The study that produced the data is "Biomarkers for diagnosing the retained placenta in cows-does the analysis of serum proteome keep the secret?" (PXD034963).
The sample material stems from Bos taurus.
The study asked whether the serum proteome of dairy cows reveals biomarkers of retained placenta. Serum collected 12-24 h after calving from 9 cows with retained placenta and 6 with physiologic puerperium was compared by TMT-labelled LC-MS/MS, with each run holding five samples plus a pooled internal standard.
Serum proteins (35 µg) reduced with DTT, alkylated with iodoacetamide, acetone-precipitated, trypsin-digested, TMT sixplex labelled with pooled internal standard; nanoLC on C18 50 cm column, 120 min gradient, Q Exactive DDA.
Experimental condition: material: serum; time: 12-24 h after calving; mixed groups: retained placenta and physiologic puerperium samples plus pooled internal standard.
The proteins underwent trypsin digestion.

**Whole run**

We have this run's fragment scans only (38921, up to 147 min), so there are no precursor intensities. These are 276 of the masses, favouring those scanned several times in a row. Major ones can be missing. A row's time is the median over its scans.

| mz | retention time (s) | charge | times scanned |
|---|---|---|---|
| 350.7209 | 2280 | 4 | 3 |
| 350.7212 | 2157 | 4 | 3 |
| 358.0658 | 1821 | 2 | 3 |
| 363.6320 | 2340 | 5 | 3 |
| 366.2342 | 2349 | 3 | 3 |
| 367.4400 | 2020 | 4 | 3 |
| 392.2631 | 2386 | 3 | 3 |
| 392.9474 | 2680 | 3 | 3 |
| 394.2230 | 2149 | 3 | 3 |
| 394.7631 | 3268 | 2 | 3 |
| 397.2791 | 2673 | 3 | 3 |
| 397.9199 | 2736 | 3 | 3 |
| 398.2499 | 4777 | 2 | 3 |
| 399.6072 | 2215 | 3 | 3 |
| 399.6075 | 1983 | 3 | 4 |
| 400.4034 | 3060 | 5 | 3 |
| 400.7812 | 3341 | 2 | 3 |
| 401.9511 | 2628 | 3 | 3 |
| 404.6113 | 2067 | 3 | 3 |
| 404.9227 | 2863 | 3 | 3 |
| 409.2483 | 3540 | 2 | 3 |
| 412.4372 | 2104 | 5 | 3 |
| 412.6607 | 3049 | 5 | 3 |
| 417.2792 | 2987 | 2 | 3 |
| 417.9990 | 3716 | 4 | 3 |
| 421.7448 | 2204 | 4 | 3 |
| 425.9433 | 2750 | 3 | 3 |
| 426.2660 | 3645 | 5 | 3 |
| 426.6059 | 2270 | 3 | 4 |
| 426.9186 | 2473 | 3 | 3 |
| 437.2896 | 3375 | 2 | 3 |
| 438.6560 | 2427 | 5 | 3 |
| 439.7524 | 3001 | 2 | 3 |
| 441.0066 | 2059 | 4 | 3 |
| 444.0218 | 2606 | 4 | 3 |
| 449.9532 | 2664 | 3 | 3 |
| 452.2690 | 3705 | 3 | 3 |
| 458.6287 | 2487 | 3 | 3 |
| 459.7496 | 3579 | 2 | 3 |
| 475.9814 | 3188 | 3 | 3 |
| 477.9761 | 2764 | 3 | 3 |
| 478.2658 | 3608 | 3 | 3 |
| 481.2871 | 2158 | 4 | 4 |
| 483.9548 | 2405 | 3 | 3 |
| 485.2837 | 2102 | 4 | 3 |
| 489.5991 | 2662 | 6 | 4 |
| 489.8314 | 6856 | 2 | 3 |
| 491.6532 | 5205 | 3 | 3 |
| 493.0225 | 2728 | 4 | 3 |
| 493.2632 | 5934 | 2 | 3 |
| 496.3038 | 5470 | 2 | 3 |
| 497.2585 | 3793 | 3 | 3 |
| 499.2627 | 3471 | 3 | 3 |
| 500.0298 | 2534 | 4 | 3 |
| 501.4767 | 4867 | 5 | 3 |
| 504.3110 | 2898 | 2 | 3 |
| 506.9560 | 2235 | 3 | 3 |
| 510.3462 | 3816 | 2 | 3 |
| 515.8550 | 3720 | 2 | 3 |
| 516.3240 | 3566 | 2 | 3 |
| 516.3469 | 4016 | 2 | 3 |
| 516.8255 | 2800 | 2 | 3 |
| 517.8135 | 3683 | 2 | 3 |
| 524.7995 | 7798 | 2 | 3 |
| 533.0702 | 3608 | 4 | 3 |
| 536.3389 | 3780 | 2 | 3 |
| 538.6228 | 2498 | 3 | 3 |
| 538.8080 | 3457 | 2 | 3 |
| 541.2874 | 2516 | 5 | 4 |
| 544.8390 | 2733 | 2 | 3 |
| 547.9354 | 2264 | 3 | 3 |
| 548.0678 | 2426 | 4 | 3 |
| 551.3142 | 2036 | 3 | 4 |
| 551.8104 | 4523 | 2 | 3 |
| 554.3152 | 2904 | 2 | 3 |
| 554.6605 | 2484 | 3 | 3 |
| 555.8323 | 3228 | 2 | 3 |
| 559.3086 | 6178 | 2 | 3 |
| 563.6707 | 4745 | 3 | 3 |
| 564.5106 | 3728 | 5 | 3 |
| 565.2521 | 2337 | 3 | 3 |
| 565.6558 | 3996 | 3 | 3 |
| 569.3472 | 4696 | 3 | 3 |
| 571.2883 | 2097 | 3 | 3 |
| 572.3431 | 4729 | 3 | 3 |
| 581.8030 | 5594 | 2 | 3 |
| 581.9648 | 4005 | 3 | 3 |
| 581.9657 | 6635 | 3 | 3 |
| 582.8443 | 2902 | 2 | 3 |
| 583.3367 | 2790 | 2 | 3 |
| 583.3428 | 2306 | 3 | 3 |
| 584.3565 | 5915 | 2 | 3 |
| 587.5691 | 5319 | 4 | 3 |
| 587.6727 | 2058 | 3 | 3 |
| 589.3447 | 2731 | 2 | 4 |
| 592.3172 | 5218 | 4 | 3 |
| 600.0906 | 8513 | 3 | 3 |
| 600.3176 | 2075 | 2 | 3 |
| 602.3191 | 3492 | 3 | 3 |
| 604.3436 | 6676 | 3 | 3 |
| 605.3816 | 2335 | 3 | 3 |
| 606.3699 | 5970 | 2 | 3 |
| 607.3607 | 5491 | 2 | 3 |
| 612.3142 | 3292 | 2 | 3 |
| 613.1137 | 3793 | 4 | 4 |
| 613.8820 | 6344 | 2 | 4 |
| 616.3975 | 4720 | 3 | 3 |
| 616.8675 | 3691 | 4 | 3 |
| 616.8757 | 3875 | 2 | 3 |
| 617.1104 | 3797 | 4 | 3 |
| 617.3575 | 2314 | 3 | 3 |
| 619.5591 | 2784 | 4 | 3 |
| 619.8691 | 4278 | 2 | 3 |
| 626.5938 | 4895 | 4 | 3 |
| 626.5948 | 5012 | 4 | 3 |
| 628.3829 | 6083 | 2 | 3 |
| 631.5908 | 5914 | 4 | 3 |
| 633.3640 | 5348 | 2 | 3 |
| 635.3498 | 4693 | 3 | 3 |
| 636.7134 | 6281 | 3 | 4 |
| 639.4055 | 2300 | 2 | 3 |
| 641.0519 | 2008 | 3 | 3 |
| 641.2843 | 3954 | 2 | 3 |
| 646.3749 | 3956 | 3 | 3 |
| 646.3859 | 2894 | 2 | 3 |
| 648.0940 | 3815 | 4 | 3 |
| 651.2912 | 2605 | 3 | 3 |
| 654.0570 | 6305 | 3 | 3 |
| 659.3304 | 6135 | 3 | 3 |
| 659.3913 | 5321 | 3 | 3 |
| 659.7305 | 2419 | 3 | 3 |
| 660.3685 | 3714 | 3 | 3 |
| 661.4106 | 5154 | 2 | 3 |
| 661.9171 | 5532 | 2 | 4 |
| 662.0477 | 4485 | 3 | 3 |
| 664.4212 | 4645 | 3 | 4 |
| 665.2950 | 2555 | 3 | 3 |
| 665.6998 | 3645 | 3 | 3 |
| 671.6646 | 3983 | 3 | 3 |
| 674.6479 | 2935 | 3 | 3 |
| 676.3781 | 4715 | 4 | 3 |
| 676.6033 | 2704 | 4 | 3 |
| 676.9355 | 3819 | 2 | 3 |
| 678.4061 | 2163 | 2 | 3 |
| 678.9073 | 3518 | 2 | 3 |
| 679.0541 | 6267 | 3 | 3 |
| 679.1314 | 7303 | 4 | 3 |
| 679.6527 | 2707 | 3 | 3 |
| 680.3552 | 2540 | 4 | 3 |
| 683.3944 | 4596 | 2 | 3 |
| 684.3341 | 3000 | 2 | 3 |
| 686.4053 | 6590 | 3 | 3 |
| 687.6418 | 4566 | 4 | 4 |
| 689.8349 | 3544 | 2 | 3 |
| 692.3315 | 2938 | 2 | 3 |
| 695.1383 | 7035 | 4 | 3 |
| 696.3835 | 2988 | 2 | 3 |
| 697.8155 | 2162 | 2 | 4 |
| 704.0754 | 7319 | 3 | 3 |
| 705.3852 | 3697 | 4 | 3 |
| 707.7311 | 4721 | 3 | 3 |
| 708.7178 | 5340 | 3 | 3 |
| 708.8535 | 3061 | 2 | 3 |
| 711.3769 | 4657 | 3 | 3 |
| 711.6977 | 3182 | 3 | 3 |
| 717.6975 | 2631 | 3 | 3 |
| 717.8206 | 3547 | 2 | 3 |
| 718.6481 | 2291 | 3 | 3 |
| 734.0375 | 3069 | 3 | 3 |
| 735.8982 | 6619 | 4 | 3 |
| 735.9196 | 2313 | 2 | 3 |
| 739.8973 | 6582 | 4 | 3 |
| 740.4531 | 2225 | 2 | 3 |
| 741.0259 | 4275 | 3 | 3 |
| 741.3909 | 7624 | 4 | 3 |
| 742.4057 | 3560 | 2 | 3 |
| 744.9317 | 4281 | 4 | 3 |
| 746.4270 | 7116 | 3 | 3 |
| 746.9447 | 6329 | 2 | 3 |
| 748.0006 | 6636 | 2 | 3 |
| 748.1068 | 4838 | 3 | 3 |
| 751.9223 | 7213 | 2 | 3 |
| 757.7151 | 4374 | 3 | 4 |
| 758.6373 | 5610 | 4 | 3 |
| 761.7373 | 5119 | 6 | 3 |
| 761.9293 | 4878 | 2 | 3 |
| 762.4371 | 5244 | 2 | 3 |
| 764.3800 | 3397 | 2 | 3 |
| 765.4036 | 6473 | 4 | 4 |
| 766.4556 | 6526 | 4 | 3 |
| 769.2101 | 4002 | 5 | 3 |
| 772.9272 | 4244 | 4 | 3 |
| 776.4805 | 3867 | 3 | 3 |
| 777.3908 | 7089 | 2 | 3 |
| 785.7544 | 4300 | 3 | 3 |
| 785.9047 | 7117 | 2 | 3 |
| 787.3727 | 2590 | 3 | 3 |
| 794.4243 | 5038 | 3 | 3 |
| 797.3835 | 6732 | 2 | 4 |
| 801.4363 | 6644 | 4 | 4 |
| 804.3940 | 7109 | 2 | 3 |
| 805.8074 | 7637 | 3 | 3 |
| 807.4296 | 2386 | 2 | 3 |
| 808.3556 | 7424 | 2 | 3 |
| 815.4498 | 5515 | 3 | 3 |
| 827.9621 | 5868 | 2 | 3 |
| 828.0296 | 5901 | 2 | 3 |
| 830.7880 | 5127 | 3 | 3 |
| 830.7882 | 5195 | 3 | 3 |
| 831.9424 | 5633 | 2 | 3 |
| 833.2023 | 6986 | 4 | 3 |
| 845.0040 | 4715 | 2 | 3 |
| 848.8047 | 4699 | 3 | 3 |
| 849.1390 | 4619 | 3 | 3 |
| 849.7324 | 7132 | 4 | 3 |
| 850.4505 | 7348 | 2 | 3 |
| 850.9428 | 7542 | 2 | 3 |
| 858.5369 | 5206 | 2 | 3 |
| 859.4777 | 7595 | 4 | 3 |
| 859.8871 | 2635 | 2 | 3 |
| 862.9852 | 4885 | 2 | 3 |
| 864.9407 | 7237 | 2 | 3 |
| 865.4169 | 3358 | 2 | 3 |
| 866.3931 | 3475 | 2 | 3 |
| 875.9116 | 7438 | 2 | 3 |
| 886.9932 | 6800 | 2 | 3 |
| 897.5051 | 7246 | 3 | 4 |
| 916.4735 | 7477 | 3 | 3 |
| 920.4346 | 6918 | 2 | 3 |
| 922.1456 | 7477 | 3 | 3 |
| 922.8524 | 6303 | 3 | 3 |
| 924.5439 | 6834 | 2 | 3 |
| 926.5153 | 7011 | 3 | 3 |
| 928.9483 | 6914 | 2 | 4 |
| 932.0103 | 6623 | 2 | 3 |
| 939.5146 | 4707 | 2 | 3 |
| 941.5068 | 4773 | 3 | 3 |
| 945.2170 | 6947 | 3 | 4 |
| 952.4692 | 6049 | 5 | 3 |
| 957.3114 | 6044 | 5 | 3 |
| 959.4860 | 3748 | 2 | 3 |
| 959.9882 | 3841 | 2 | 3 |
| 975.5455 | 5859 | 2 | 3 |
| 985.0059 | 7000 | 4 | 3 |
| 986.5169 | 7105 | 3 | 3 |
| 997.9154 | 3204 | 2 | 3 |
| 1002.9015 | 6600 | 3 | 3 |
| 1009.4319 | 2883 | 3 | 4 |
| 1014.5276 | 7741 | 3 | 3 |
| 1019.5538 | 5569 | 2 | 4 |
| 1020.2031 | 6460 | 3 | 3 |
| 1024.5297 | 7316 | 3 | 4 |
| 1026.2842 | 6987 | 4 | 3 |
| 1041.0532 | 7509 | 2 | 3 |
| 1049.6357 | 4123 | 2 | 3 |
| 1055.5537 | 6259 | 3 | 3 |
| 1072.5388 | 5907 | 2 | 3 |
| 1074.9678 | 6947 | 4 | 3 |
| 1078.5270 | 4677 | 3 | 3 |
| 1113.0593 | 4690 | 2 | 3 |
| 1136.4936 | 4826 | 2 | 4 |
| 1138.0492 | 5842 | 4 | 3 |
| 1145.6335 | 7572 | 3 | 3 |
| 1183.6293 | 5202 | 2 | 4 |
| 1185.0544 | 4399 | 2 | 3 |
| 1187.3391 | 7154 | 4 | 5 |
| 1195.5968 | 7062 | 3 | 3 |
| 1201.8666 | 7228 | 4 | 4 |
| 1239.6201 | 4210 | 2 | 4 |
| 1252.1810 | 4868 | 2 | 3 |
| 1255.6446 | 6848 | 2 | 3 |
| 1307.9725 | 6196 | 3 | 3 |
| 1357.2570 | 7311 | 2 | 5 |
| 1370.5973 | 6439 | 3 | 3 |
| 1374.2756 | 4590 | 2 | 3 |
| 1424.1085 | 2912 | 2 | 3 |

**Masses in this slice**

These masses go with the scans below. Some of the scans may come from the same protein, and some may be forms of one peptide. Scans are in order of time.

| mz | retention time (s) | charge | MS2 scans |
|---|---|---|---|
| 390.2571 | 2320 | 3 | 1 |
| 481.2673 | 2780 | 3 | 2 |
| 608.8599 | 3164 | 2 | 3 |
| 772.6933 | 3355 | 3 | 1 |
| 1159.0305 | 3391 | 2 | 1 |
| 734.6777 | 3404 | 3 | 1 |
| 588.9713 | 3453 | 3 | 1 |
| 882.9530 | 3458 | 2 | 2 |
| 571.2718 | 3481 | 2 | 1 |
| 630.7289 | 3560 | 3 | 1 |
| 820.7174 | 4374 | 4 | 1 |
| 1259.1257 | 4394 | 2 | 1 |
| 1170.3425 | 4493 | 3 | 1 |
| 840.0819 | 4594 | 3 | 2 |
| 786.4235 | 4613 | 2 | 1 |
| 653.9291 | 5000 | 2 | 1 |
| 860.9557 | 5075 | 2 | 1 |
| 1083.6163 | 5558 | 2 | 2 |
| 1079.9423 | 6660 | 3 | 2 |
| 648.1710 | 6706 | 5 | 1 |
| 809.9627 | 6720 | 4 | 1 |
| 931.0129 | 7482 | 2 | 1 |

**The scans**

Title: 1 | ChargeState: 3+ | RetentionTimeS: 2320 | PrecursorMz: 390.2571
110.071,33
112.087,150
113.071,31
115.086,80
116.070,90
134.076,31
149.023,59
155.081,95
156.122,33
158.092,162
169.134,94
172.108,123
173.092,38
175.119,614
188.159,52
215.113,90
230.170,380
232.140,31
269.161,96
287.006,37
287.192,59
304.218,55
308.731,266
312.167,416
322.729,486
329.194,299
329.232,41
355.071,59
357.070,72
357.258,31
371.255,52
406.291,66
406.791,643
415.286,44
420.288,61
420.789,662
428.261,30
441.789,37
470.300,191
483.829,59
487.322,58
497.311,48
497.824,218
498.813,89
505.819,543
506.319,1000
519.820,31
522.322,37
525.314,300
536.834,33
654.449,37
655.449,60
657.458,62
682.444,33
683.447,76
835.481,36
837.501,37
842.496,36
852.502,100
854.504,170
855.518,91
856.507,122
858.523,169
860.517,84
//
Match: (tmt)-GK(tmt)PVPGR
ID confidence: confident
Fragment annotation: 112.087 is imm. R-NH3 | 158.092 is y1-NH3 | 175.119 is y1 | 215.113 is y2-NH3 | 230.170 is tag ion | 232.140 is y2 | 287.192 is b1 | 312.167 is y3-NH3 | 322.729 is b2++ | 329.194 is y3 | 371.255 is b3++ | 420.789 is b4++ | 428.261 is y4 | 441.789 is y6++ | 497.824 is b6++ | 525.314 is y5

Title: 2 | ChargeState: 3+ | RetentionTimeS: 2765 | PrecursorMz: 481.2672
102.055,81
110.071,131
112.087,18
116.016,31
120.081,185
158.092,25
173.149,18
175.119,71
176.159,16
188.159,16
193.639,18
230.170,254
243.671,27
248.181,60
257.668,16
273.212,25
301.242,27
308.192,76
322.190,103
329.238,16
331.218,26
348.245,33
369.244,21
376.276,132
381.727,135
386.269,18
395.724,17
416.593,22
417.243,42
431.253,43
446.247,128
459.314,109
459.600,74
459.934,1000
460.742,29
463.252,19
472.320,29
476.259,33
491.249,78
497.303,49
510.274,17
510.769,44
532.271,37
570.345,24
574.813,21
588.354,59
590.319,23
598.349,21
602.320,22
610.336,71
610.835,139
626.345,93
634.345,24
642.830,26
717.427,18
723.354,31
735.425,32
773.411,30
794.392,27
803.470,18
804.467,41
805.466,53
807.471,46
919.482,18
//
Match: (tmt)-RQEFEM(ox)K(tmt)
ID confidence: confident
Fragment annotation: 102.055 is imm. E | 112.087 is imm. R-NH3 | 120.081 is imm. F | 193.639 is b1++ | 230.170 is tag ion | 257.668 is b2++ | 322.190 is b3++ | 376.276 is y1 | 386.269 is b1 | 395.724 is b4++ | 459.314 is y2-CH4SO | 459.934 is precursor-CH4SO+++ | 497.303 is b2-NH3 | 588.354 is y3-CH4SO | 626.345 is b3-NH3 | 634.345 is y3-H2O | 735.425 is y4-CH4SO | 773.411 is b4-NH3 | 919.482 is b5

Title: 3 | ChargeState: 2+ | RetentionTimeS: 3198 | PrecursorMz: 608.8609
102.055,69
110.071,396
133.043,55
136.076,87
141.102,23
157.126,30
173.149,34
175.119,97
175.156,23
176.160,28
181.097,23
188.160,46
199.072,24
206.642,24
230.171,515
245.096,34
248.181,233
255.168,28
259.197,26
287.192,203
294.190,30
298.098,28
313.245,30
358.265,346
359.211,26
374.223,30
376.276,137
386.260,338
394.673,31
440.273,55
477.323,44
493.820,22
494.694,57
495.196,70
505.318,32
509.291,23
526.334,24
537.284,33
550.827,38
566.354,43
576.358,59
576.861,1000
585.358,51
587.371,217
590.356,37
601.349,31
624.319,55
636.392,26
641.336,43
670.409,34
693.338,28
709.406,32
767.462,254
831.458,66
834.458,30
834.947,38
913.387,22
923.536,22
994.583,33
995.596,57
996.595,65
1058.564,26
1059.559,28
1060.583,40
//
Match: (tmt)-GVPM(ox)PNK(tmt)
ID confidence: fairly confident
Fragment annotation: 230.171 is tag ion | 259.197 is a1 | 287.192 is b1 | 358.265 is a2 | 376.276 is y1 | 386.260 is b2 | 566.354 is b4-CH4SO | 576.861 is precursor-CH4SO++ | 587.371 is y3 | 670.409 is y4-CH4SO | 767.462 is y5-CH4SO | 831.458 is y5

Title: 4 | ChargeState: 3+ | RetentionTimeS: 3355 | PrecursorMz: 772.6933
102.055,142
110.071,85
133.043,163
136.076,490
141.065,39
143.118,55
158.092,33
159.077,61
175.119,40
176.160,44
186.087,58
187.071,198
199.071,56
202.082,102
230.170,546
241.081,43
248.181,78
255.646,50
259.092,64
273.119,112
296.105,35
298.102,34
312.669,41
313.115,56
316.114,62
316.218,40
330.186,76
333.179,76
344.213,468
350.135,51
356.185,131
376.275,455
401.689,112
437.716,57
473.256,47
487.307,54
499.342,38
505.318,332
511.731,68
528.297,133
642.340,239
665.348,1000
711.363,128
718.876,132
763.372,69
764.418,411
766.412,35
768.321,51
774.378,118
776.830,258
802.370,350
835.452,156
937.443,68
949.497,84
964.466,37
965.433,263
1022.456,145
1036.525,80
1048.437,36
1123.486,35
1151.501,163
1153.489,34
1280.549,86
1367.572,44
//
Match: (tmt)-NPSNC(cam)YGEESNAVC(cam)EK(tmt)
ID confidence: confident
Fragment annotation: 102.055 is imm. E | 133.043 is imm. C(cam) | 136.076 is imm. Y | 158.092 is internal-NA-CO | 159.077 is internal-GE-CO | 186.087 is internal-NA | 187.071 is internal-GE | 202.082 is internal-SN | 230.170 is tag ion | 241.081 is internal-EE-H2O | 259.092 is internal-EE | 273.119 is internal-SNA | 298.102 is internal-GEE-H2O | 316.114 is internal-GEE | 316.218 is a1 | 333.179 is y3++ | 344.213 is b1 | 350.135 is internal-YGE | 376.275 is y1 | 487.307 is y2-H2O | 505.318 is y2 | 528.297 is b3 | 642.340 is b4 | 665.348 is y3 | 764.418 is y4 | 774.378 is a5 | 802.370 is b5 | 835.452 is y5 | 937.443 is a6 | 949.497 is y6 | 965.433 is b6 | 1022.456 is b7 | 1036.525 is y7 | 1151.501 is b8 | 1280.549 is b9 | 1367.572 is b10

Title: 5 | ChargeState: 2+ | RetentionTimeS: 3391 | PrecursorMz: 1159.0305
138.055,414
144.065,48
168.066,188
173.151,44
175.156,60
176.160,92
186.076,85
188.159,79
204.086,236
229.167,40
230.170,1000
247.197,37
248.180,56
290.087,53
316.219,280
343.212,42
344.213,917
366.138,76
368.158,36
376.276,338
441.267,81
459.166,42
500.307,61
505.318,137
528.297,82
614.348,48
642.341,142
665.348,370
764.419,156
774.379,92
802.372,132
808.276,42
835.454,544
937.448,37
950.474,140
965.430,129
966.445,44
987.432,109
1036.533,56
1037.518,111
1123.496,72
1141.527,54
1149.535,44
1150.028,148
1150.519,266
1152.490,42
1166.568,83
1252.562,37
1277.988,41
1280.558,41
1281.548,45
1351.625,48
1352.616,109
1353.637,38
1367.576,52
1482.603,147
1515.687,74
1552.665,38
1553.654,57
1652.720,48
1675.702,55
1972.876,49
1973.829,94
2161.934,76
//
Against scan 4, this peptide measures about 0.99 Da heavier. Recurring here: scan 4's b6, b9, b10, y1, y2, y3, y4 and y5. Shifted by that mass: that scan's y6 to 950.474, y7 to 1037.518.
Match: (tmt)-NPSNC(cam)YGEESN(deam)AVC(cam)EK(tmt)
ID confidence: confident
Fragment annotation: 230.170 is tag ion | 316.219 is a1 | 344.213 is b1 | 376.276 is y1 | 441.267 is b2 | 459.166 is internal-PSNC(cam) | 500.307 is a3 | 505.318 is y2 | 528.297 is b3 | 614.348 is a4 | 642.341 is b4 | 665.348 is y3 | 764.419 is y4 | 774.379 is a5 | 802.372 is b5 | 835.454 is y5 | 950.474 is y6 | 965.430 is b6 | 987.432 is y15++ | 1037.518 is y7 | 1149.535 is y8-NH3 | 1150.028 is precursor-H2O++ | 1150.519 is precursor-NH3++ | 1166.568 is y8 | 1280.558 is b9 | 1352.616 is y10 | 1367.576 is b10 | 1482.603 is b11 | 1515.687 is y11 | 1553.654 is b12 | 1652.720 is b13 | 1675.702 is y12 | 1973.829 is y15

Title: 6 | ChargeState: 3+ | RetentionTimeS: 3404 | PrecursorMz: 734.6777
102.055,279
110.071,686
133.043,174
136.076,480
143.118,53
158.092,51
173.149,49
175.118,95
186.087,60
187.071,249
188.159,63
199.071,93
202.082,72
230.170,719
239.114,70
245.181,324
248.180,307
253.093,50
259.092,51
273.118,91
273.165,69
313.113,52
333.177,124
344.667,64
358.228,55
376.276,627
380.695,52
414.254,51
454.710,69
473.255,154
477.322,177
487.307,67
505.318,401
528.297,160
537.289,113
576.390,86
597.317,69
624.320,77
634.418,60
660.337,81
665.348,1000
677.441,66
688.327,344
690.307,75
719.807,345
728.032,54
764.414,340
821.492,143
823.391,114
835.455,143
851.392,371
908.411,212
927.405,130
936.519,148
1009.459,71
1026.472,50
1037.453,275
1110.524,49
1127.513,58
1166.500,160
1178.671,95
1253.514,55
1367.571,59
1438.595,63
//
Compared with scan 4, the neutral mass is about 114.05 Da lighter. Shared peaks include that scan's y1, y2, y3, y3++, y4 and y5. Shifted by that mass: scan 4's b3 to 414.254 (b2 here), b4 to 528.297 (b3 here), b5 to 688.327 (b4 here), b6 to 851.392 (b5 here), b7 to 908.411 (b6 here).
Match: (tmt)-PSNC(cam)YGEESNAVC(cam)EK(tmt)
ID confidence: confident
Fragment annotation: 102.055 is imm. E | 133.043 is imm. C(cam) | 136.076 is imm. Y | 158.092 is internal-NA-CO | 186.087 is internal-NA | 187.071 is internal-GE | 202.082 is internal-SN | 230.170 is tag ion | 259.092 is internal-EE | 273.118 is internal-SNA | 333.177 is y3++ | 376.276 is y1 | 414.254 is b2 | 487.307 is y2-H2O | 505.318 is y2 | 528.297 is b3 | 660.337 is a4 | 665.348 is y3 | 688.327 is b4 | 764.414 is y4 | 823.391 is a5 | 835.455 is y5 | 851.392 is b5 | 908.411 is b6 | 1009.459 is a7 | 1037.453 is b7 | 1166.500 is b8 | 1367.571 is b10 | 1438.595 is b11

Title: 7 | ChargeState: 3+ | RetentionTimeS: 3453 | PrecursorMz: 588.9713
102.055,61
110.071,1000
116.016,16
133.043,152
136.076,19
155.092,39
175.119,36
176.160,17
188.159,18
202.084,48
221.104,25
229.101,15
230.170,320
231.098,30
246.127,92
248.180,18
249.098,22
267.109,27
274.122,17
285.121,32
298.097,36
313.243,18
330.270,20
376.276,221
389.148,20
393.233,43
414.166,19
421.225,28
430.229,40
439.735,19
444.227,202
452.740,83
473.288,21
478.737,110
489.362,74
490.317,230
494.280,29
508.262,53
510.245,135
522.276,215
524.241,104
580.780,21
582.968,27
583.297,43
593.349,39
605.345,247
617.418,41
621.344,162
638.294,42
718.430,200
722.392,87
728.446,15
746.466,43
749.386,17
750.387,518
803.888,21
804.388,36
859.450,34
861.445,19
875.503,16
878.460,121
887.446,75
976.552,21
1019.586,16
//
Match: (tmt)-YEVEHC(cam)LDNK(tmt)
ID confidence: confident
Fragment annotation: 102.055 is imm. E | 110.071 is imm. H | 133.043 is imm. C(cam) | 136.076 is imm. Y | 230.170 is tag ion | 246.127 is internal-C(cam)L-CO | 249.098 is internal-EH-H2O | 267.109 is internal-EH | 274.122 is internal-C(cam)L | 298.097 is internal-HC(cam) | 376.276 is y1 | 389.148 is internal-C(cam)LD | 393.233 is b1 | 439.735 is y5++ | 444.227 is b5++ | 473.288 is y2-NH3 | 490.317 is y2 | 494.280 is a2 | 508.262 is y6++ | 522.276 is b2 | 524.241 is b6++ | 580.780 is b7++ | 582.968 is precursor-H2O+++ | 583.297 is precursor-NH3+++ | 593.349 is a3 | 605.345 is y3 | 621.344 is b3 | 638.294 is b8++ | 718.430 is y4 | 722.392 is a4 | 750.387 is b4 | 859.450 is a5 | 878.460 is y5 | 887.446 is b5

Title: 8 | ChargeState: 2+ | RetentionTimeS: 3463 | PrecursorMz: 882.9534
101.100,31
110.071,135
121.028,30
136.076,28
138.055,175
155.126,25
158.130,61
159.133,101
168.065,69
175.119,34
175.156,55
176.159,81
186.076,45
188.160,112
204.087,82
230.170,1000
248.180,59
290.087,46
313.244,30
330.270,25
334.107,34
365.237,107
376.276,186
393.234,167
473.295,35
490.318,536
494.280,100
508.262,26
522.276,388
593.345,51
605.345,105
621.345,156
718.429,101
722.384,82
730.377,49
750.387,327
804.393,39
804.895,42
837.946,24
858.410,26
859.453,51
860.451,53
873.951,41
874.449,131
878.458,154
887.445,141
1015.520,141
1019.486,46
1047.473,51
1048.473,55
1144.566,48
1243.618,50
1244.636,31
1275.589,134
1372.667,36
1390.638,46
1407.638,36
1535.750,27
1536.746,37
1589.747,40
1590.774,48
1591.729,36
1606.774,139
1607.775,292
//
Same neutral mass as scan 7, in a different charge state and at about the same time. Recurring here: that scan's b4, b5, y1, y2, y3, y4, y5 and y6++.
Match: (tmt)-YEVEHC(cam)LDNK(tmt)
ID confidence: confident
Fragment annotation: 110.071 is imm. H | 136.076 is imm. Y | 230.170 is tag ion | 365.237 is a1 | 376.276 is y1 | 393.234 is b1 | 473.295 is y2-NH3 | 490.318 is y2 | 494.280 is a2 | 508.262 is y6++ | 522.276 is b2 | 593.345 is a3 | 605.345 is y3 | 621.345 is b3 | 718.429 is y4 | 750.387 is b4 | 859.453 is a5 | 860.451 is y5-H2O | 873.951 is precursor-H2O++ | 878.458 is y5 | 887.445 is b5 | 1015.520 is y6 | 1019.486 is a6 | 1047.473 is b6 | 1048.473 is b6 isotope | 1144.566 is y7 | 1243.618 is y8 | 1275.589 is b8 | 1372.667 is y9

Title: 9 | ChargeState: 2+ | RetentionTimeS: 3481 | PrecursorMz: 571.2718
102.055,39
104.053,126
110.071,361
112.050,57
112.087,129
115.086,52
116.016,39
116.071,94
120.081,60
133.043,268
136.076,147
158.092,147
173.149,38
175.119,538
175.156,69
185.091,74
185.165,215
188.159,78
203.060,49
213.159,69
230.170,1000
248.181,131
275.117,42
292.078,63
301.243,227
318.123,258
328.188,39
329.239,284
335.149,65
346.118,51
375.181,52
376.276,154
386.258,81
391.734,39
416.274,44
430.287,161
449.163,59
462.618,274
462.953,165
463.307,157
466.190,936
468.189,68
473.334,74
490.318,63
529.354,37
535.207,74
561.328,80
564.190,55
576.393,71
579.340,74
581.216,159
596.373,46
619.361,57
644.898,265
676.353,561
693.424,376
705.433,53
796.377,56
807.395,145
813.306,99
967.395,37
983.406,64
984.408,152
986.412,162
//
Match: (tmt)-VTMN(deam)MC(cam)R
ID confidence: confident
Fragment annotation: 104.053 is imm. M | 112.087 is imm. R-NH3 | 133.043 is imm. C(cam) | 158.092 is y1-NH3 | 175.119 is y1 | 230.170 is tag ion | 301.243 is a1 | 318.123 is y2-NH3 | 329.239 is b1 | 335.149 is y2 | 430.287 is b2 | 449.163 is y3-NH3 | 466.190 is y3 | 561.328 is b3 | 564.190 is y4-NH3 | 581.216 is y4 | 676.353 is b4 | 807.395 is b5 | 813.306 is y6

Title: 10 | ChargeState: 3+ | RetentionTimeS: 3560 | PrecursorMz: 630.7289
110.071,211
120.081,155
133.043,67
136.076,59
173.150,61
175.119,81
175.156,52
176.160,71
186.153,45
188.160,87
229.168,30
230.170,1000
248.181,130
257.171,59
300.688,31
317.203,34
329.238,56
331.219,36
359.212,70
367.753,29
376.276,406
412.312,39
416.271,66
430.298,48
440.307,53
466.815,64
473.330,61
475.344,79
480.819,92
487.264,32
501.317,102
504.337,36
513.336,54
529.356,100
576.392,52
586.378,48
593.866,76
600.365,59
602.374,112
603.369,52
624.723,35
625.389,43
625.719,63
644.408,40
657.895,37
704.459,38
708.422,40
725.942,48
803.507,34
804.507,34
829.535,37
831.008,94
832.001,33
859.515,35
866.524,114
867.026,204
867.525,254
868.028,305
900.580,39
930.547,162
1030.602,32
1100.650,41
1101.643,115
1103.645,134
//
Match: (tmt)-PIYK(tmt)PEQTVK(tmt)
ID confidence: confident
Fragment annotation: 136.076 is imm. Y | 230.170 is tag ion | 376.276 is y1 | 412.312 is a2 | 440.307 is b2 | 475.344 is y2 | 480.819 is b4++ | 576.392 is y3 | 593.866 is b6++ | 603.369 is b3 | 624.723 is precursor-H2O+++ | 644.408 is y7++ | 657.895 is b7++ | 708.422 is b8++ | 725.942 is y8++ | 930.547 is y6

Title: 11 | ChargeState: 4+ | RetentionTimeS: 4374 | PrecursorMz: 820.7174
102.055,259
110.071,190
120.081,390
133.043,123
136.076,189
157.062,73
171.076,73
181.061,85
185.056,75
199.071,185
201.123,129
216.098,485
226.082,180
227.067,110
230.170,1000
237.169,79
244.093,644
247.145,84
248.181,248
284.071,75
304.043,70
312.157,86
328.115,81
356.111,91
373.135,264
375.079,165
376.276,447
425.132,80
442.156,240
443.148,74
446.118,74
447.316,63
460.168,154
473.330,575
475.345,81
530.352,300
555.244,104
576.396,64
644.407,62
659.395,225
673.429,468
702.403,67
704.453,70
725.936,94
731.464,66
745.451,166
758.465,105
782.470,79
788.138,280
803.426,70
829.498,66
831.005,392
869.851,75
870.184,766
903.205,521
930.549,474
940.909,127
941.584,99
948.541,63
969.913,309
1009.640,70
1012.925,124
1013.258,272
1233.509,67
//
Relative to scan 10, this peptide measures about 1389.68 Da heavier. Recurring here: scan 10's y1, y2, y3, y6, y7++ and y8++.
Match: NEESLVFVQTDK(tmt)PIYK(tmt)PEQTVK(tmt)
ID confidence: confident
Fragment annotation: 102.055 is imm. E | 120.081 is imm. F | 136.076 is imm. Y | 201.123 is internal-SL | 216.098 is a2 | 226.082 is b2-H2O | 227.067 is b2-NH3 | 230.170 is tag ion | 244.093 is b2 | 247.145 is internal-VF | 356.111 is b3-NH3 | 373.135 is b3 | 376.276 is y1 | 442.156 is b4-H2O | 460.168 is b4 | 475.345 is y2 | 555.244 is b5-H2O | 576.396 is y3 | 644.407 is y7++ | 673.429 is y11+++ | 702.403 is internal-QTDK(tmt) | 704.453 is y4 | 725.936 is y8++ | 731.464 is internal-K(tmt)PIY | 745.451 is y13+++ | 788.138 is y14+++ | 831.005 is y10++ | 870.184 is y16+++ | 903.205 is y17+++ | 930.549 is y6 | 940.909 is y18+++ | 969.913 is y19+++ | 1009.640 is y11++ | 1012.925 is y20+++ | 1013.258 is y20+++ isotope

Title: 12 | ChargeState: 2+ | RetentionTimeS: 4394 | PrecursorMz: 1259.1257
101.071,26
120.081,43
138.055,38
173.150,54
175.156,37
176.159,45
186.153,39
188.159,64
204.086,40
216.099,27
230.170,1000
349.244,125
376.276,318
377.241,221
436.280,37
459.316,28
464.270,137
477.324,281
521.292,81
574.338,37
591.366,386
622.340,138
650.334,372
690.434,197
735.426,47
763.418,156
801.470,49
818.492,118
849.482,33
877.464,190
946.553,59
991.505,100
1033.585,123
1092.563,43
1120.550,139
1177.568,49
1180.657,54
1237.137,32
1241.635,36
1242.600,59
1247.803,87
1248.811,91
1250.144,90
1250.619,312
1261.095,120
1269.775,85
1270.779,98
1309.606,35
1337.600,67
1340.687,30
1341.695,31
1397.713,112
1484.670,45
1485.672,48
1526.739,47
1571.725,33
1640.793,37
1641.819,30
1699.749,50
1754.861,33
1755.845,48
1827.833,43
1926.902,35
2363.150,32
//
Match: (tmt)-FSGELNNEGC(cam)FSQQVNTK(tmt)
ID confidence: confident
Fragment annotation: 101.071 is imm. Q | 120.081 is imm. F | 216.099 is internal-SQ | 230.170 is tag ion | 349.244 is a1 | 376.276 is y1 | 377.241 is b1 | 436.280 is a2 | 459.316 is y2-H2O | 464.270 is b2 | 477.324 is y2 | 521.292 is b3 | 574.338 is y3-NH3 | 591.366 is y3 | 622.340 is a4 | 650.334 is b4 | 690.434 is y4 | 735.426 is a5 | 763.418 is b5 | 801.470 is y5-NH3 | 818.492 is y5 | 877.464 is b6 | 946.553 is y6 | 991.505 is b7 | 1033.585 is y7 | 1120.550 is b8 | 1177.568 is b9 | 1180.657 is y8 | 1250.619 is precursor-NH3++ | 1309.606 is a10 | 1337.600 is b10 | 1340.687 is y9 | 1341.695 is y9 isotope | 1397.713 is y10 | 1484.670 is b11 | 1485.672 is b11 isotope | 1526.739 is y11 | 1640.793 is y12 | 1699.749 is b13 | 1827.833 is b14 | 1926.902 is b15

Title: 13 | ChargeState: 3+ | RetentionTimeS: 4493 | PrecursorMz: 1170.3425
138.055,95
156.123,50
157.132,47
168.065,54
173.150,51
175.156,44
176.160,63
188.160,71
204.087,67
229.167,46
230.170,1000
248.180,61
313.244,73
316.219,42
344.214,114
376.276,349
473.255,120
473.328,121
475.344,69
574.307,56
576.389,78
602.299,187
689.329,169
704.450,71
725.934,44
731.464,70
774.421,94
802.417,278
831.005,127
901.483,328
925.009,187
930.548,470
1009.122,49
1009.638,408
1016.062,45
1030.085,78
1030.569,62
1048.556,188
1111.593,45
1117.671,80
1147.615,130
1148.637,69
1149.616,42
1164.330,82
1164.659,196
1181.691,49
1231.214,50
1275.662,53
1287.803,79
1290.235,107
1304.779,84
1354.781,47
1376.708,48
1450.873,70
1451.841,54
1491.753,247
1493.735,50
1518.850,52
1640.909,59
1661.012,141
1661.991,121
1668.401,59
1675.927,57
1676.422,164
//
Compared with scan 11, the neutral mass is about 229.17 Da heavier. Recurring here: that scan's y1, y2, y3, y4, y6, y8++, y10++ and y11++. Shifted by that mass: scan 11's b2 to 473.255, b3 to 602.299, b4 to 689.329.
Match: (tmt)-NEESLVFVQTDK(tmt)PIYK(tmt)PEQTVK(tmt)
ID confidence: confident
Fragment annotation: 230.170 is tag ion | 316.219 is a1 | 344.214 is b1 | 376.276 is y1 | 473.255 is b2 | 475.344 is y2 | 574.307 is a3 | 576.389 is y3 | 602.299 is b3 | 689.329 is b4 | 704.450 is y4 | 725.934 is y8++ | 731.464 is internal-K(tmt)PIY | 774.421 is a5 | 802.417 is b5 | 831.005 is y10++ | 901.483 is b6 | 925.009 is b12++ | 930.548 is y6 | 1009.638 is y11++ | 1030.085 is b14++ | 1048.556 is b7 | 1111.593 is b15++ | 1117.671 is y13++ | 1147.615 is b8 | 1164.330 is precursor-H2O+++ | 1164.659 is precursor-NH3+++ | 1181.691 is y14++ | 1231.214 is y15++ | 1275.662 is b9 | 1287.803 is y7 | 1290.235 is b16++ | 1304.779 is y16++ | 1376.708 is b10 | 1450.873 is y8 | 1491.753 is b11 | 1661.012 is y10

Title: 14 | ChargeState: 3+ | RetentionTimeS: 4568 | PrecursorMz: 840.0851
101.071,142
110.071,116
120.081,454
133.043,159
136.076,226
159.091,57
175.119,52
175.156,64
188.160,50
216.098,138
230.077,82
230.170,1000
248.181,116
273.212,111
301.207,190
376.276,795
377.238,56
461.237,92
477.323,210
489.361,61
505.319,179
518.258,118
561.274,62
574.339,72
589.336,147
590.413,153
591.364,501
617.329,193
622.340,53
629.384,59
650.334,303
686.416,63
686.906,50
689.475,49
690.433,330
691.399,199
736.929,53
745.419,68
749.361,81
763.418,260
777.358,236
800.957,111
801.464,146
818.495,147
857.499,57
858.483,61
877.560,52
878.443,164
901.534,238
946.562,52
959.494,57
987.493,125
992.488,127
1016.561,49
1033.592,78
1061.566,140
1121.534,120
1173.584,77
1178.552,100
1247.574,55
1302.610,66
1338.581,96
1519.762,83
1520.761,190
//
Relative to scan 12, this peptide measures about 1.00 Da heavier. The peaks in common include that scan's b4, b5, y1, y2, y3, y4, y5 and y7. Moved by the same mass: scan 12's b6 to 878.443, b7 to 992.488, b8 to 1121.534, b9 to 1178.552, b10 to 1338.581.
Match: (tmt)-FSGELN(deam)NEGC(cam)FSQQVNTK(tmt)
ID confidence: fairly confident
Fragment annotation: 101.071 is imm. Q | 120.081 is imm. F | 133.043 is imm. C(cam) | 216.098 is internal-SQ | 230.077 is internal-N(deam)N | 230.170 is tag ion | 376.276 is y1 | 377.238 is b1 | 477.323 is y2 | 574.339 is y3-NH3 | 591.364 is y3 | 622.340 is a4 | 650.334 is b4 | 690.433 is y4 | 763.418 is b5 | 801.464 is y5-NH3 | 818.495 is y5 | 878.443 is b6 | 992.488 is b7 | 1016.561 is y7-NH3 | 1033.592 is y7 | 1121.534 is b8 | 1178.552 is b9 | 1338.581 is b10

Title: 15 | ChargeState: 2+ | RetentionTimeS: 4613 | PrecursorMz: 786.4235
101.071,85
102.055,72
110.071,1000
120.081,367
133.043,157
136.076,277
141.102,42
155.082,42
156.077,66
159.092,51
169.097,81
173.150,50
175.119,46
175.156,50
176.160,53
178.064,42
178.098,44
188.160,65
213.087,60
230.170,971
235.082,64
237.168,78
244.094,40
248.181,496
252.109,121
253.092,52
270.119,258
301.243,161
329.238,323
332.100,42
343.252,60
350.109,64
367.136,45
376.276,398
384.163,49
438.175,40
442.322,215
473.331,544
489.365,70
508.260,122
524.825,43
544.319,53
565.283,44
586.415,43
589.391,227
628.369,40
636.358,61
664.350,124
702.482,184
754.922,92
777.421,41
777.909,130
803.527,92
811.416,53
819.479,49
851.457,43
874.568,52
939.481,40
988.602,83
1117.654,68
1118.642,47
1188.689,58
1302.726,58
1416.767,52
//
Match: (tmt)-VIFITANEANHN
ID confidence: confident
Fragment annotation: 102.055 is imm. E | 110.071 is imm. H | 120.081 is imm. F | 230.170 is tag ion | 244.094 is internal-NE | 252.109 is y2-H2O | 253.092 is y2-NH3 | 270.119 is y2 | 301.243 is a1 | 329.238 is b1 | 367.136 is y3-NH3 | 384.163 is y3 | 438.175 is y4-NH3 | 442.322 is b2 | 589.391 is b3 | 702.482 is b4 | 777.421 is precursor-H2O++ | 777.909 is precursor-NH3++ | 803.527 is b5 | 874.568 is b6 | 988.602 is b7 | 1117.654 is b8 | 1188.689 is b9 | 1302.726 is b10

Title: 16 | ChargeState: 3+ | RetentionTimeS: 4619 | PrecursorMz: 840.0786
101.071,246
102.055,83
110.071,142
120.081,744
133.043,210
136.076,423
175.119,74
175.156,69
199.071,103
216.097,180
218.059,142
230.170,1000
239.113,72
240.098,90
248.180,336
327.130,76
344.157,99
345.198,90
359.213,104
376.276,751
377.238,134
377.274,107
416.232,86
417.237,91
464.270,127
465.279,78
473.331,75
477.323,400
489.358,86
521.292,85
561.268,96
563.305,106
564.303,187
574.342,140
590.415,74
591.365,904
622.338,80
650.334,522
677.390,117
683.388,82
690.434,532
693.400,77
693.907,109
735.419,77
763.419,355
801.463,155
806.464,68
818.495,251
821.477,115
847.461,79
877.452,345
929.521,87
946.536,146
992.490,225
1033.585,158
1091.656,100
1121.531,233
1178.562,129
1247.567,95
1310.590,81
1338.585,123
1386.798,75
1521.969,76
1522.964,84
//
Same precursor as scan 14. A modification may sit on another residue here, which would move the fragments between the two sites. Shared peaks include that scan's b9, b10, y1, y2, y3, y4, y5 and y7.
Match: (tmt)-FSGELNN(deam)EGC(cam)FSQQVNTK(tmt)
ID confidence: fairly confident
Fragment annotation: 101.071 is imm. Q | 102.055 is imm. E | 120.081 is imm. F | 133.043 is imm. C(cam) | 216.097 is internal-SQ | 218.059 is internal-GC(cam) | 230.170 is tag ion | 344.157 is internal-SQQ | 376.276 is y1 | 377.238 is b1 | 464.270 is b2 | 477.323 is y2 | 521.292 is b3 | 574.342 is y3-NH3 | 591.365 is y3 | 622.338 is a4 | 650.334 is b4 | 690.434 is y4 | 735.419 is a5 | 763.419 is b5 | 801.463 is y5-NH3 | 818.495 is y5 | 929.521 is y6-NH3 | 992.490 is b7 | 1033.585 is y7 | 1121.531 is b8 | 1178.562 is b9 | 1310.590 is a10 | 1338.585 is b10

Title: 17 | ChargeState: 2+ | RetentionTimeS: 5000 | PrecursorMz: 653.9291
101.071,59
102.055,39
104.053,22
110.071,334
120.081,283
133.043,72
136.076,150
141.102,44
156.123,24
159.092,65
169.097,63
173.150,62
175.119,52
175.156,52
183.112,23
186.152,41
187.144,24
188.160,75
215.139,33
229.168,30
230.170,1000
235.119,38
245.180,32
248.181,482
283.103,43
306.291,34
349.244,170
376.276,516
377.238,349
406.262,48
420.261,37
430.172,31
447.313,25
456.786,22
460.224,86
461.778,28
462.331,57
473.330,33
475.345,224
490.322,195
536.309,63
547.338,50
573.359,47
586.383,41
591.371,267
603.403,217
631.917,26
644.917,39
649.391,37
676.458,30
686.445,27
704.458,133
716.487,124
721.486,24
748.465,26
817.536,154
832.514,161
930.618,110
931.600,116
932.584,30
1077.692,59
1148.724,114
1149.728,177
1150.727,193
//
Match: (tmt)-FLTIQVK(tmt)
ID confidence: confident
Fragment annotation: 101.071 is imm. Q | 120.081 is imm. F | 187.144 is internal-LT-CO | 215.139 is internal-LT | 230.170 is tag ion | 349.244 is a1 | 376.276 is y1 | 377.238 is b1 | 462.331 is a2 | 475.345 is y2 | 490.322 is b2 | 573.359 is b3-H2O | 591.371 is b3 | 603.403 is y3 | 644.917 is precursor-H2O++ | 676.458 is a4 | 686.445 is b4-H2O | 704.458 is b4 | 716.487 is y4 | 817.536 is y5 | 832.514 is b5 | 930.618 is y6

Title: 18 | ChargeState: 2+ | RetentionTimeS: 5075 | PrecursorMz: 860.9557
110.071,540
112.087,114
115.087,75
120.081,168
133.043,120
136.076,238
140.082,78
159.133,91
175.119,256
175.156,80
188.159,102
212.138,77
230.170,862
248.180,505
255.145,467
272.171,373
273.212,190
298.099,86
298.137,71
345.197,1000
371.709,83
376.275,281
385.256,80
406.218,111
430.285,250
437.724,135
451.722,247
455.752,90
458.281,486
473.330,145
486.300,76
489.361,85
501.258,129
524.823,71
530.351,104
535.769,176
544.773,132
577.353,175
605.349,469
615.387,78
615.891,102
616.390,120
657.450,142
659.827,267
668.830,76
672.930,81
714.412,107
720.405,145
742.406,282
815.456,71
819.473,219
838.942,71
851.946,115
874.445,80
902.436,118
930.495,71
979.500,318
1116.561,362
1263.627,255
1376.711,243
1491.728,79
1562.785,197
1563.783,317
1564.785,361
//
Match: (tmt)-DLFHC(cam)VSFTLPR
ID confidence: confident
Fragment annotation: 110.071 is imm. H | 112.087 is imm. R-NH3 | 120.081 is imm. F | 133.043 is imm. C(cam) | 175.119 is y1 | 230.170 is tag ion | 255.145 is y2-NH3 | 272.171 is y2 | 298.099 is internal-HC(cam) | 345.197 is b1 | 385.256 is y3 | 430.285 is a2 | 458.281 is b2 | 486.300 is y4 | 501.258 is b6++ | 535.769 is b7-H2O++ | 544.773 is b7++ | 577.353 is a3 | 605.349 is b3 | 659.827 is b9-H2O++ | 668.830 is b9++ | 714.412 is a4 | 720.405 is y6 | 742.406 is b4 | 819.473 is y7 | 851.946 is precursor-H2O++ | 874.445 is a5 | 902.436 is b5 | 979.500 is y8 | 1116.561 is y9 | 1263.627 is y10 | 1376.711 is y11

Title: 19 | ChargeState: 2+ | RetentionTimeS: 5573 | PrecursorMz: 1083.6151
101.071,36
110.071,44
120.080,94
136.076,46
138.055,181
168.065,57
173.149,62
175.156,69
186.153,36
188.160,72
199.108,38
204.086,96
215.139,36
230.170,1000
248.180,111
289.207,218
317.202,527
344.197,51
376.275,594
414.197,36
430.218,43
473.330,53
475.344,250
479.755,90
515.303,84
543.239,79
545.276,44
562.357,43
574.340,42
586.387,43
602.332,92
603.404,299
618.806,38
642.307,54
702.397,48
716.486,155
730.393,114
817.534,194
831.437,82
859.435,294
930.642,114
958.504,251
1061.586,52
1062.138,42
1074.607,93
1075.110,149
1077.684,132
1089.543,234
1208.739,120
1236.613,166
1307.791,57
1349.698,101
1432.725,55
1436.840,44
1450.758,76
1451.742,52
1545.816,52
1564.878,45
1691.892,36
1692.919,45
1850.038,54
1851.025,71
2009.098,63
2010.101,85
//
Against scan 17, the neutral mass is about 859.37 Da heavier. Shared peaks include that scan's y1, y2, y3, y4 and y5. Moved by the same mass: scan 17's b1 to 1236.613 (b9 here), b2 to 1349.698 (b10 here), b3 to 1450.758 (b11 here), b5 to 1691.892 (b13 here).
Match: (tmt)-SPTSQEVMFLTIQVK(tmt)
ID confidence: confident
Fragment annotation: 101.071 is imm. Q | 120.080 is imm. F | 199.108 is internal-PT | 215.139 is internal-LT | 230.170 is tag ion | 289.207 is a1 | 317.202 is b1 | 376.275 is y1 | 414.197 is internal-PTSQ | 475.344 is y2 | 515.303 is b3 | 543.239 is internal-PTSQE | 574.340 is a4 | 602.332 is b4 | 603.404 is y3 | 642.307 is internal-PTSQEV | 702.397 is a5 | 716.486 is y4 | 730.393 is b5 | 817.534 is y5 | 831.437 is a6 | 859.435 is b6 | 958.504 is b7 | 1074.607 is precursor-H2O++ | 1075.110 is precursor-NH3++ | 1077.684 is y7 | 1089.543 is b8 | 1236.613 is b9 | 1307.791 is y9 | 1349.698 is b10 | 1432.725 is b11-H2O | 1436.840 is y10 | 1450.758 is b11 | 1545.816 is b12-H2O | 1691.892 is b13 | 1850.038 is y14

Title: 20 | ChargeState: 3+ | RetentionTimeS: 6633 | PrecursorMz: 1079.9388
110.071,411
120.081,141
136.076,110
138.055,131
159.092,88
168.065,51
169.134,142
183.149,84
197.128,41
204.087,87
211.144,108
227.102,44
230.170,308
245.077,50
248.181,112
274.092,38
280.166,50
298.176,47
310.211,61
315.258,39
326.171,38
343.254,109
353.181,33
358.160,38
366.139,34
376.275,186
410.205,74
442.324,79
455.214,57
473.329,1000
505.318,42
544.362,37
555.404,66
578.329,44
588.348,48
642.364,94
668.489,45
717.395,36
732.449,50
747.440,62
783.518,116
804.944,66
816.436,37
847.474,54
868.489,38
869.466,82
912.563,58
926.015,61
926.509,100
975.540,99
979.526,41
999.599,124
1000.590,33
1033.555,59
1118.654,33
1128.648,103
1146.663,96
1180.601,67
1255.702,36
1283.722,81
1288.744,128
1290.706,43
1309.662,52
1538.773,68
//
Match: (tmt)-IVLLDESFHPLN(deam)ELVPLVYVEDPK(tmt)
ID confidence: confident
Fragment annotation: 110.071 is imm. H | 120.081 is imm. F | 136.076 is imm. Y | 169.134 is internal-VP-CO | 183.149 is internal-PL-CO | 197.128 is internal-VP | 211.144 is internal-PL | 230.170 is tag ion | 245.077 is internal-DE | 310.211 is internal-LVP | 315.258 is a1 | 326.171 is internal-PLN(deam) | 343.254 is b1 | 358.160 is internal-LDE | 376.275 is y1 | 442.324 is b2 | 455.214 is internal-PLN(deam)E | 473.329 is y2 | 555.404 is b3 | 588.348 is y3 | 642.364 is b9++ | 668.489 is b4 | 717.395 is y4 | 747.440 is b11++ | 783.518 is b5 | 804.944 is b12++ | 869.466 is b13++ | 912.563 is b6 | 926.015 is b14++ | 926.509 is b14++ isotope | 975.540 is b15++ | 979.526 is y6 | 999.599 is b7 | 1128.648 is b8-H2O | 1146.663 is b8 | 1283.722 is b9 | 1288.744 is y9

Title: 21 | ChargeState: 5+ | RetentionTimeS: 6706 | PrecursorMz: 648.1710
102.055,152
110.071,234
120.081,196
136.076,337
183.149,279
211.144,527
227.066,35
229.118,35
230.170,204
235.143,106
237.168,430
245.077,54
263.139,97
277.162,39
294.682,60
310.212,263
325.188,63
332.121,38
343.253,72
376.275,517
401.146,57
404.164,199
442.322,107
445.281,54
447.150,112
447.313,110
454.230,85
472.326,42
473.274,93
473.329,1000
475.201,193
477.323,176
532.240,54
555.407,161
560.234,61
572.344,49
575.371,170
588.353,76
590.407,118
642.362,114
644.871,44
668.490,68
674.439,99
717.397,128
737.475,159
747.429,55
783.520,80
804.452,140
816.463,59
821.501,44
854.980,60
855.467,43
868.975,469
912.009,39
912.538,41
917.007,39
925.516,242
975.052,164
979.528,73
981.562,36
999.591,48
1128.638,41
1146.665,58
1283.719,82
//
Compared with scan 20, the neutral mass is about 0.98 Da lighter. Recurring here: that scan's b9, b9++, b11++, y1, y2, y3, y4 and y6. Shifted by that mass, divided by the ion's charge: scan 20's b12++ to 804.452, b13++ to 868.975, b14++ to 925.516, b15++ to 975.052.
Match: (tmt)-IVLLDESFHPLNELVPLVYVEDPK(tmt)
ID confidence: confident
Fragment annotation: 102.055 is imm. E | 110.071 is imm. H | 120.081 is imm. F | 136.076 is imm. Y | 183.149 is internal-PL-CO | 211.144 is internal-PL | 227.066 is internal-DE-H2O | 229.118 is internal-LD | 230.170 is tag ion | 235.143 is internal-VY-CO | 237.168 is y2++ | 245.077 is internal-DE | 263.139 is internal-VY | 294.682 is y3++ | 310.212 is internal-LVP | 325.188 is internal-PLN | 343.253 is b1 | 376.275 is y1 | 442.322 is b2 | 454.230 is internal-PLNE | 473.274 is internal-PLVY | 473.329 is y2 | 555.407 is b3 | 572.344 is internal-PLVYV | 588.353 is y3 | 642.362 is b9++ | 644.871 is y9++ | 668.490 is b4 | 717.397 is y4 | 747.429 is b11++ | 783.520 is b5 | 804.452 is b12++ | 816.463 is y5 | 868.975 is b13++ | 917.007 is b14-NH3++ | 925.516 is b14++ | 975.052 is b15++ | 979.528 is y6 | 999.591 is b7 | 1146.665 is b8 | 1283.719 is b9

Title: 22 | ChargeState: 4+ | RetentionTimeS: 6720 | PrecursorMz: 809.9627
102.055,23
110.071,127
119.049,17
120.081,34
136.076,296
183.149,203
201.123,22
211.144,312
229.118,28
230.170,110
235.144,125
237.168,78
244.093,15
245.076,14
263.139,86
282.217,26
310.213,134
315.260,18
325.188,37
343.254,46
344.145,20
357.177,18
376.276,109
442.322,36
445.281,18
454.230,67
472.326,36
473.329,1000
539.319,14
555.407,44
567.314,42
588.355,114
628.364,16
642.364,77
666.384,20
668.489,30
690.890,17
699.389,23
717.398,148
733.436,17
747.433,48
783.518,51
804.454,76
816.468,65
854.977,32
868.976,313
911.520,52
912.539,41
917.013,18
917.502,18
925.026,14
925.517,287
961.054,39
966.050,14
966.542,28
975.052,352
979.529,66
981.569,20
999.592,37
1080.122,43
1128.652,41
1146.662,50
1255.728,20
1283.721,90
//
The same neutral mass as scan 21, at another charge and at about the same time. Recurring here: scan 21's b15++, y1, y2, y2++, y3, y4, y5 and y6.
Match: (tmt)-IVLLDESFHPLNELVPLVYVEDPK(tmt)
ID confidence: confident
Fragment annotation: 102.055 is imm. E | 110.071 is imm. H | 120.081 is imm. F | 136.076 is imm. Y | 183.149 is internal-PL-CO | 201.123 is internal-LD-CO | 211.144 is internal-PL | 229.118 is internal-LD | 230.170 is tag ion | 235.144 is internal-VY-CO | 237.168 is y2++ | 244.093 is internal-NE | 245.076 is internal-DE | 263.139 is internal-VY | 310.213 is internal-LVP | 315.260 is a1 | 325.188 is internal-PLN | 343.254 is b1 | 344.145 is internal-VED | 357.177 is internal-LNE | 376.276 is y1 | 442.322 is b2 | 454.230 is internal-PLNE | 473.329 is y2 | 555.407 is b3 | 567.314 is internal-PLNEL | 588.355 is y3 | 642.364 is b9++ | 666.384 is internal-PLNELV | 668.489 is b4 | 690.890 is b10++ | 699.389 is y4-H2O | 717.398 is y4 | 747.433 is b11++ | 783.518 is b5 | 804.454 is b12++ | 816.468 is y5 | 868.976 is b13++ | 925.517 is b14++ | 966.050 is b15-H2O++ | 966.542 is b15-NH3++ | 975.052 is b15++ | 979.529 is y6 | 999.592 is b7 | 1080.122 is b17++ | 1128.652 is b8-H2O | 1146.662 is b8 | 1255.728 is a9 | 1283.721 is b9

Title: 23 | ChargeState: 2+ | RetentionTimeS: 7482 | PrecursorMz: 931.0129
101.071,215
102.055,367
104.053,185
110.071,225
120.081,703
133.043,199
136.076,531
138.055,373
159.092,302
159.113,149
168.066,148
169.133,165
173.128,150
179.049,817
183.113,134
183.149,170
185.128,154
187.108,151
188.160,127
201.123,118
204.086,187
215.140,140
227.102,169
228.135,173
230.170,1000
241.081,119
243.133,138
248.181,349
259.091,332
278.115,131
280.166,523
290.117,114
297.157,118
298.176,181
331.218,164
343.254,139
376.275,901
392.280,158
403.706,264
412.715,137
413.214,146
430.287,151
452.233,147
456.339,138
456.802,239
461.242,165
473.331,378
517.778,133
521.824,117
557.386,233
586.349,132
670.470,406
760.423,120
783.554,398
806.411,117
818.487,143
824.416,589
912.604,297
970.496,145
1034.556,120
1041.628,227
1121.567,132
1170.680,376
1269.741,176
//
Match: (tmt)-IITILEEEVQVSVC(cam)
ID confidence: confident
Fragment annotation: 101.071 is imm. Q | 102.055 is imm. E | 133.043 is imm. C(cam) | 179.049 is y1 | 230.170 is tag ion | 278.115 is y2 | 343.254 is b1 | 456.339 is b2 | 557.386 is b3 | 670.470 is b4 | 783.554 is b5 | 912.604 is b6 | 1170.680 is b8 | 1269.741 is b9

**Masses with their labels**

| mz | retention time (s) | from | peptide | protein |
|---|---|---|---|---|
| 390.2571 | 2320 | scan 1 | (tmt)-GK(tmt)PVPGR | A2M |
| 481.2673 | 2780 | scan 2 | (tmt)-RQEFEM(ox)K(tmt) | A2M |
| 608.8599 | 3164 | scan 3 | (tmt)-GVPM(ox)PNK(tmt) | A2M |
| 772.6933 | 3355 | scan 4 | (tmt)-NPSNC(cam)YGEESNAVC(cam)EK(tmt) | A2M |
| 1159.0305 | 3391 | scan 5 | (tmt)-NPSNC(cam)YGEESN(deam)AVC(cam)EK(tmt) | A2M |
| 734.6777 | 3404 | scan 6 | (tmt)-PSNC(cam)YGEESNAVC(cam)EK(tmt) | A2M |
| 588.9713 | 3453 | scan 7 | (tmt)-YEVEHC(cam)LDNK(tmt) | a variant or close relative of A2M |
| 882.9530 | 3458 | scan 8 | (tmt)-YEVEHC(cam)LDNK(tmt) | a variant or close relative of A2M |
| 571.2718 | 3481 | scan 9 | (tmt)-VTMN(deam)MC(cam)R | A2M |
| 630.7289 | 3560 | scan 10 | (tmt)-PIYK(tmt)PEQTVK(tmt) | A2M |
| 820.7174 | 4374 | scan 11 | NEESLVFVQTDK(tmt)PIYK(tmt)PEQTVK(tmt) | A2M |
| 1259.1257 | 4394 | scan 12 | (tmt)-FSGELNNEGC(cam)FSQQVNTK(tmt) | A2M |
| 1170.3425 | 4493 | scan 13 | (tmt)-NEESLVFVQTDK(tmt)PIYK(tmt)PEQTVK(tmt) | A2M |
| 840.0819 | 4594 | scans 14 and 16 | (tmt)-FSGELN(deam)NEGC(cam)FSQQVNTK(tmt) | A2M |
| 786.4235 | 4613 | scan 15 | (tmt)-VIFITANEANHN | A2M |
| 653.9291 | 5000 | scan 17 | (tmt)-FLTIQVK(tmt) | A2M |
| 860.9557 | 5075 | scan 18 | (tmt)-DLFHC(cam)VSFTLPR | A2M |
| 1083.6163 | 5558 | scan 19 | (tmt)-SPTSQEVMFLTIQVK(tmt) | A2M |
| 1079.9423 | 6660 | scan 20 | (tmt)-IVLLDESFHPLN(deam)ELVPLVYVEDPK(tmt) | A2M |
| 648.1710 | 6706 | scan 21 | (tmt)-IVLLDESFHPLNELVPLVYVEDPK(tmt) | A2M |
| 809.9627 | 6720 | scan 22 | (tmt)-IVLLDESFHPLNELVPLVYVEDPK(tmt) | A2M |
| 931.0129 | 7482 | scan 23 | (tmt)-IITILEEEVQVSVC(cam) | A2M |

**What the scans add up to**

- Scans 1, 2, 3, 4, 5, 6, 7, 8, 9, 10, 11, 12, 13, 14, 15, 16, 17, 18, 19, 20, 21, 22 and 23: 16 peptides of Alpha-2-macroglobulin (A2M, Q7SIH1) or of its close relatives.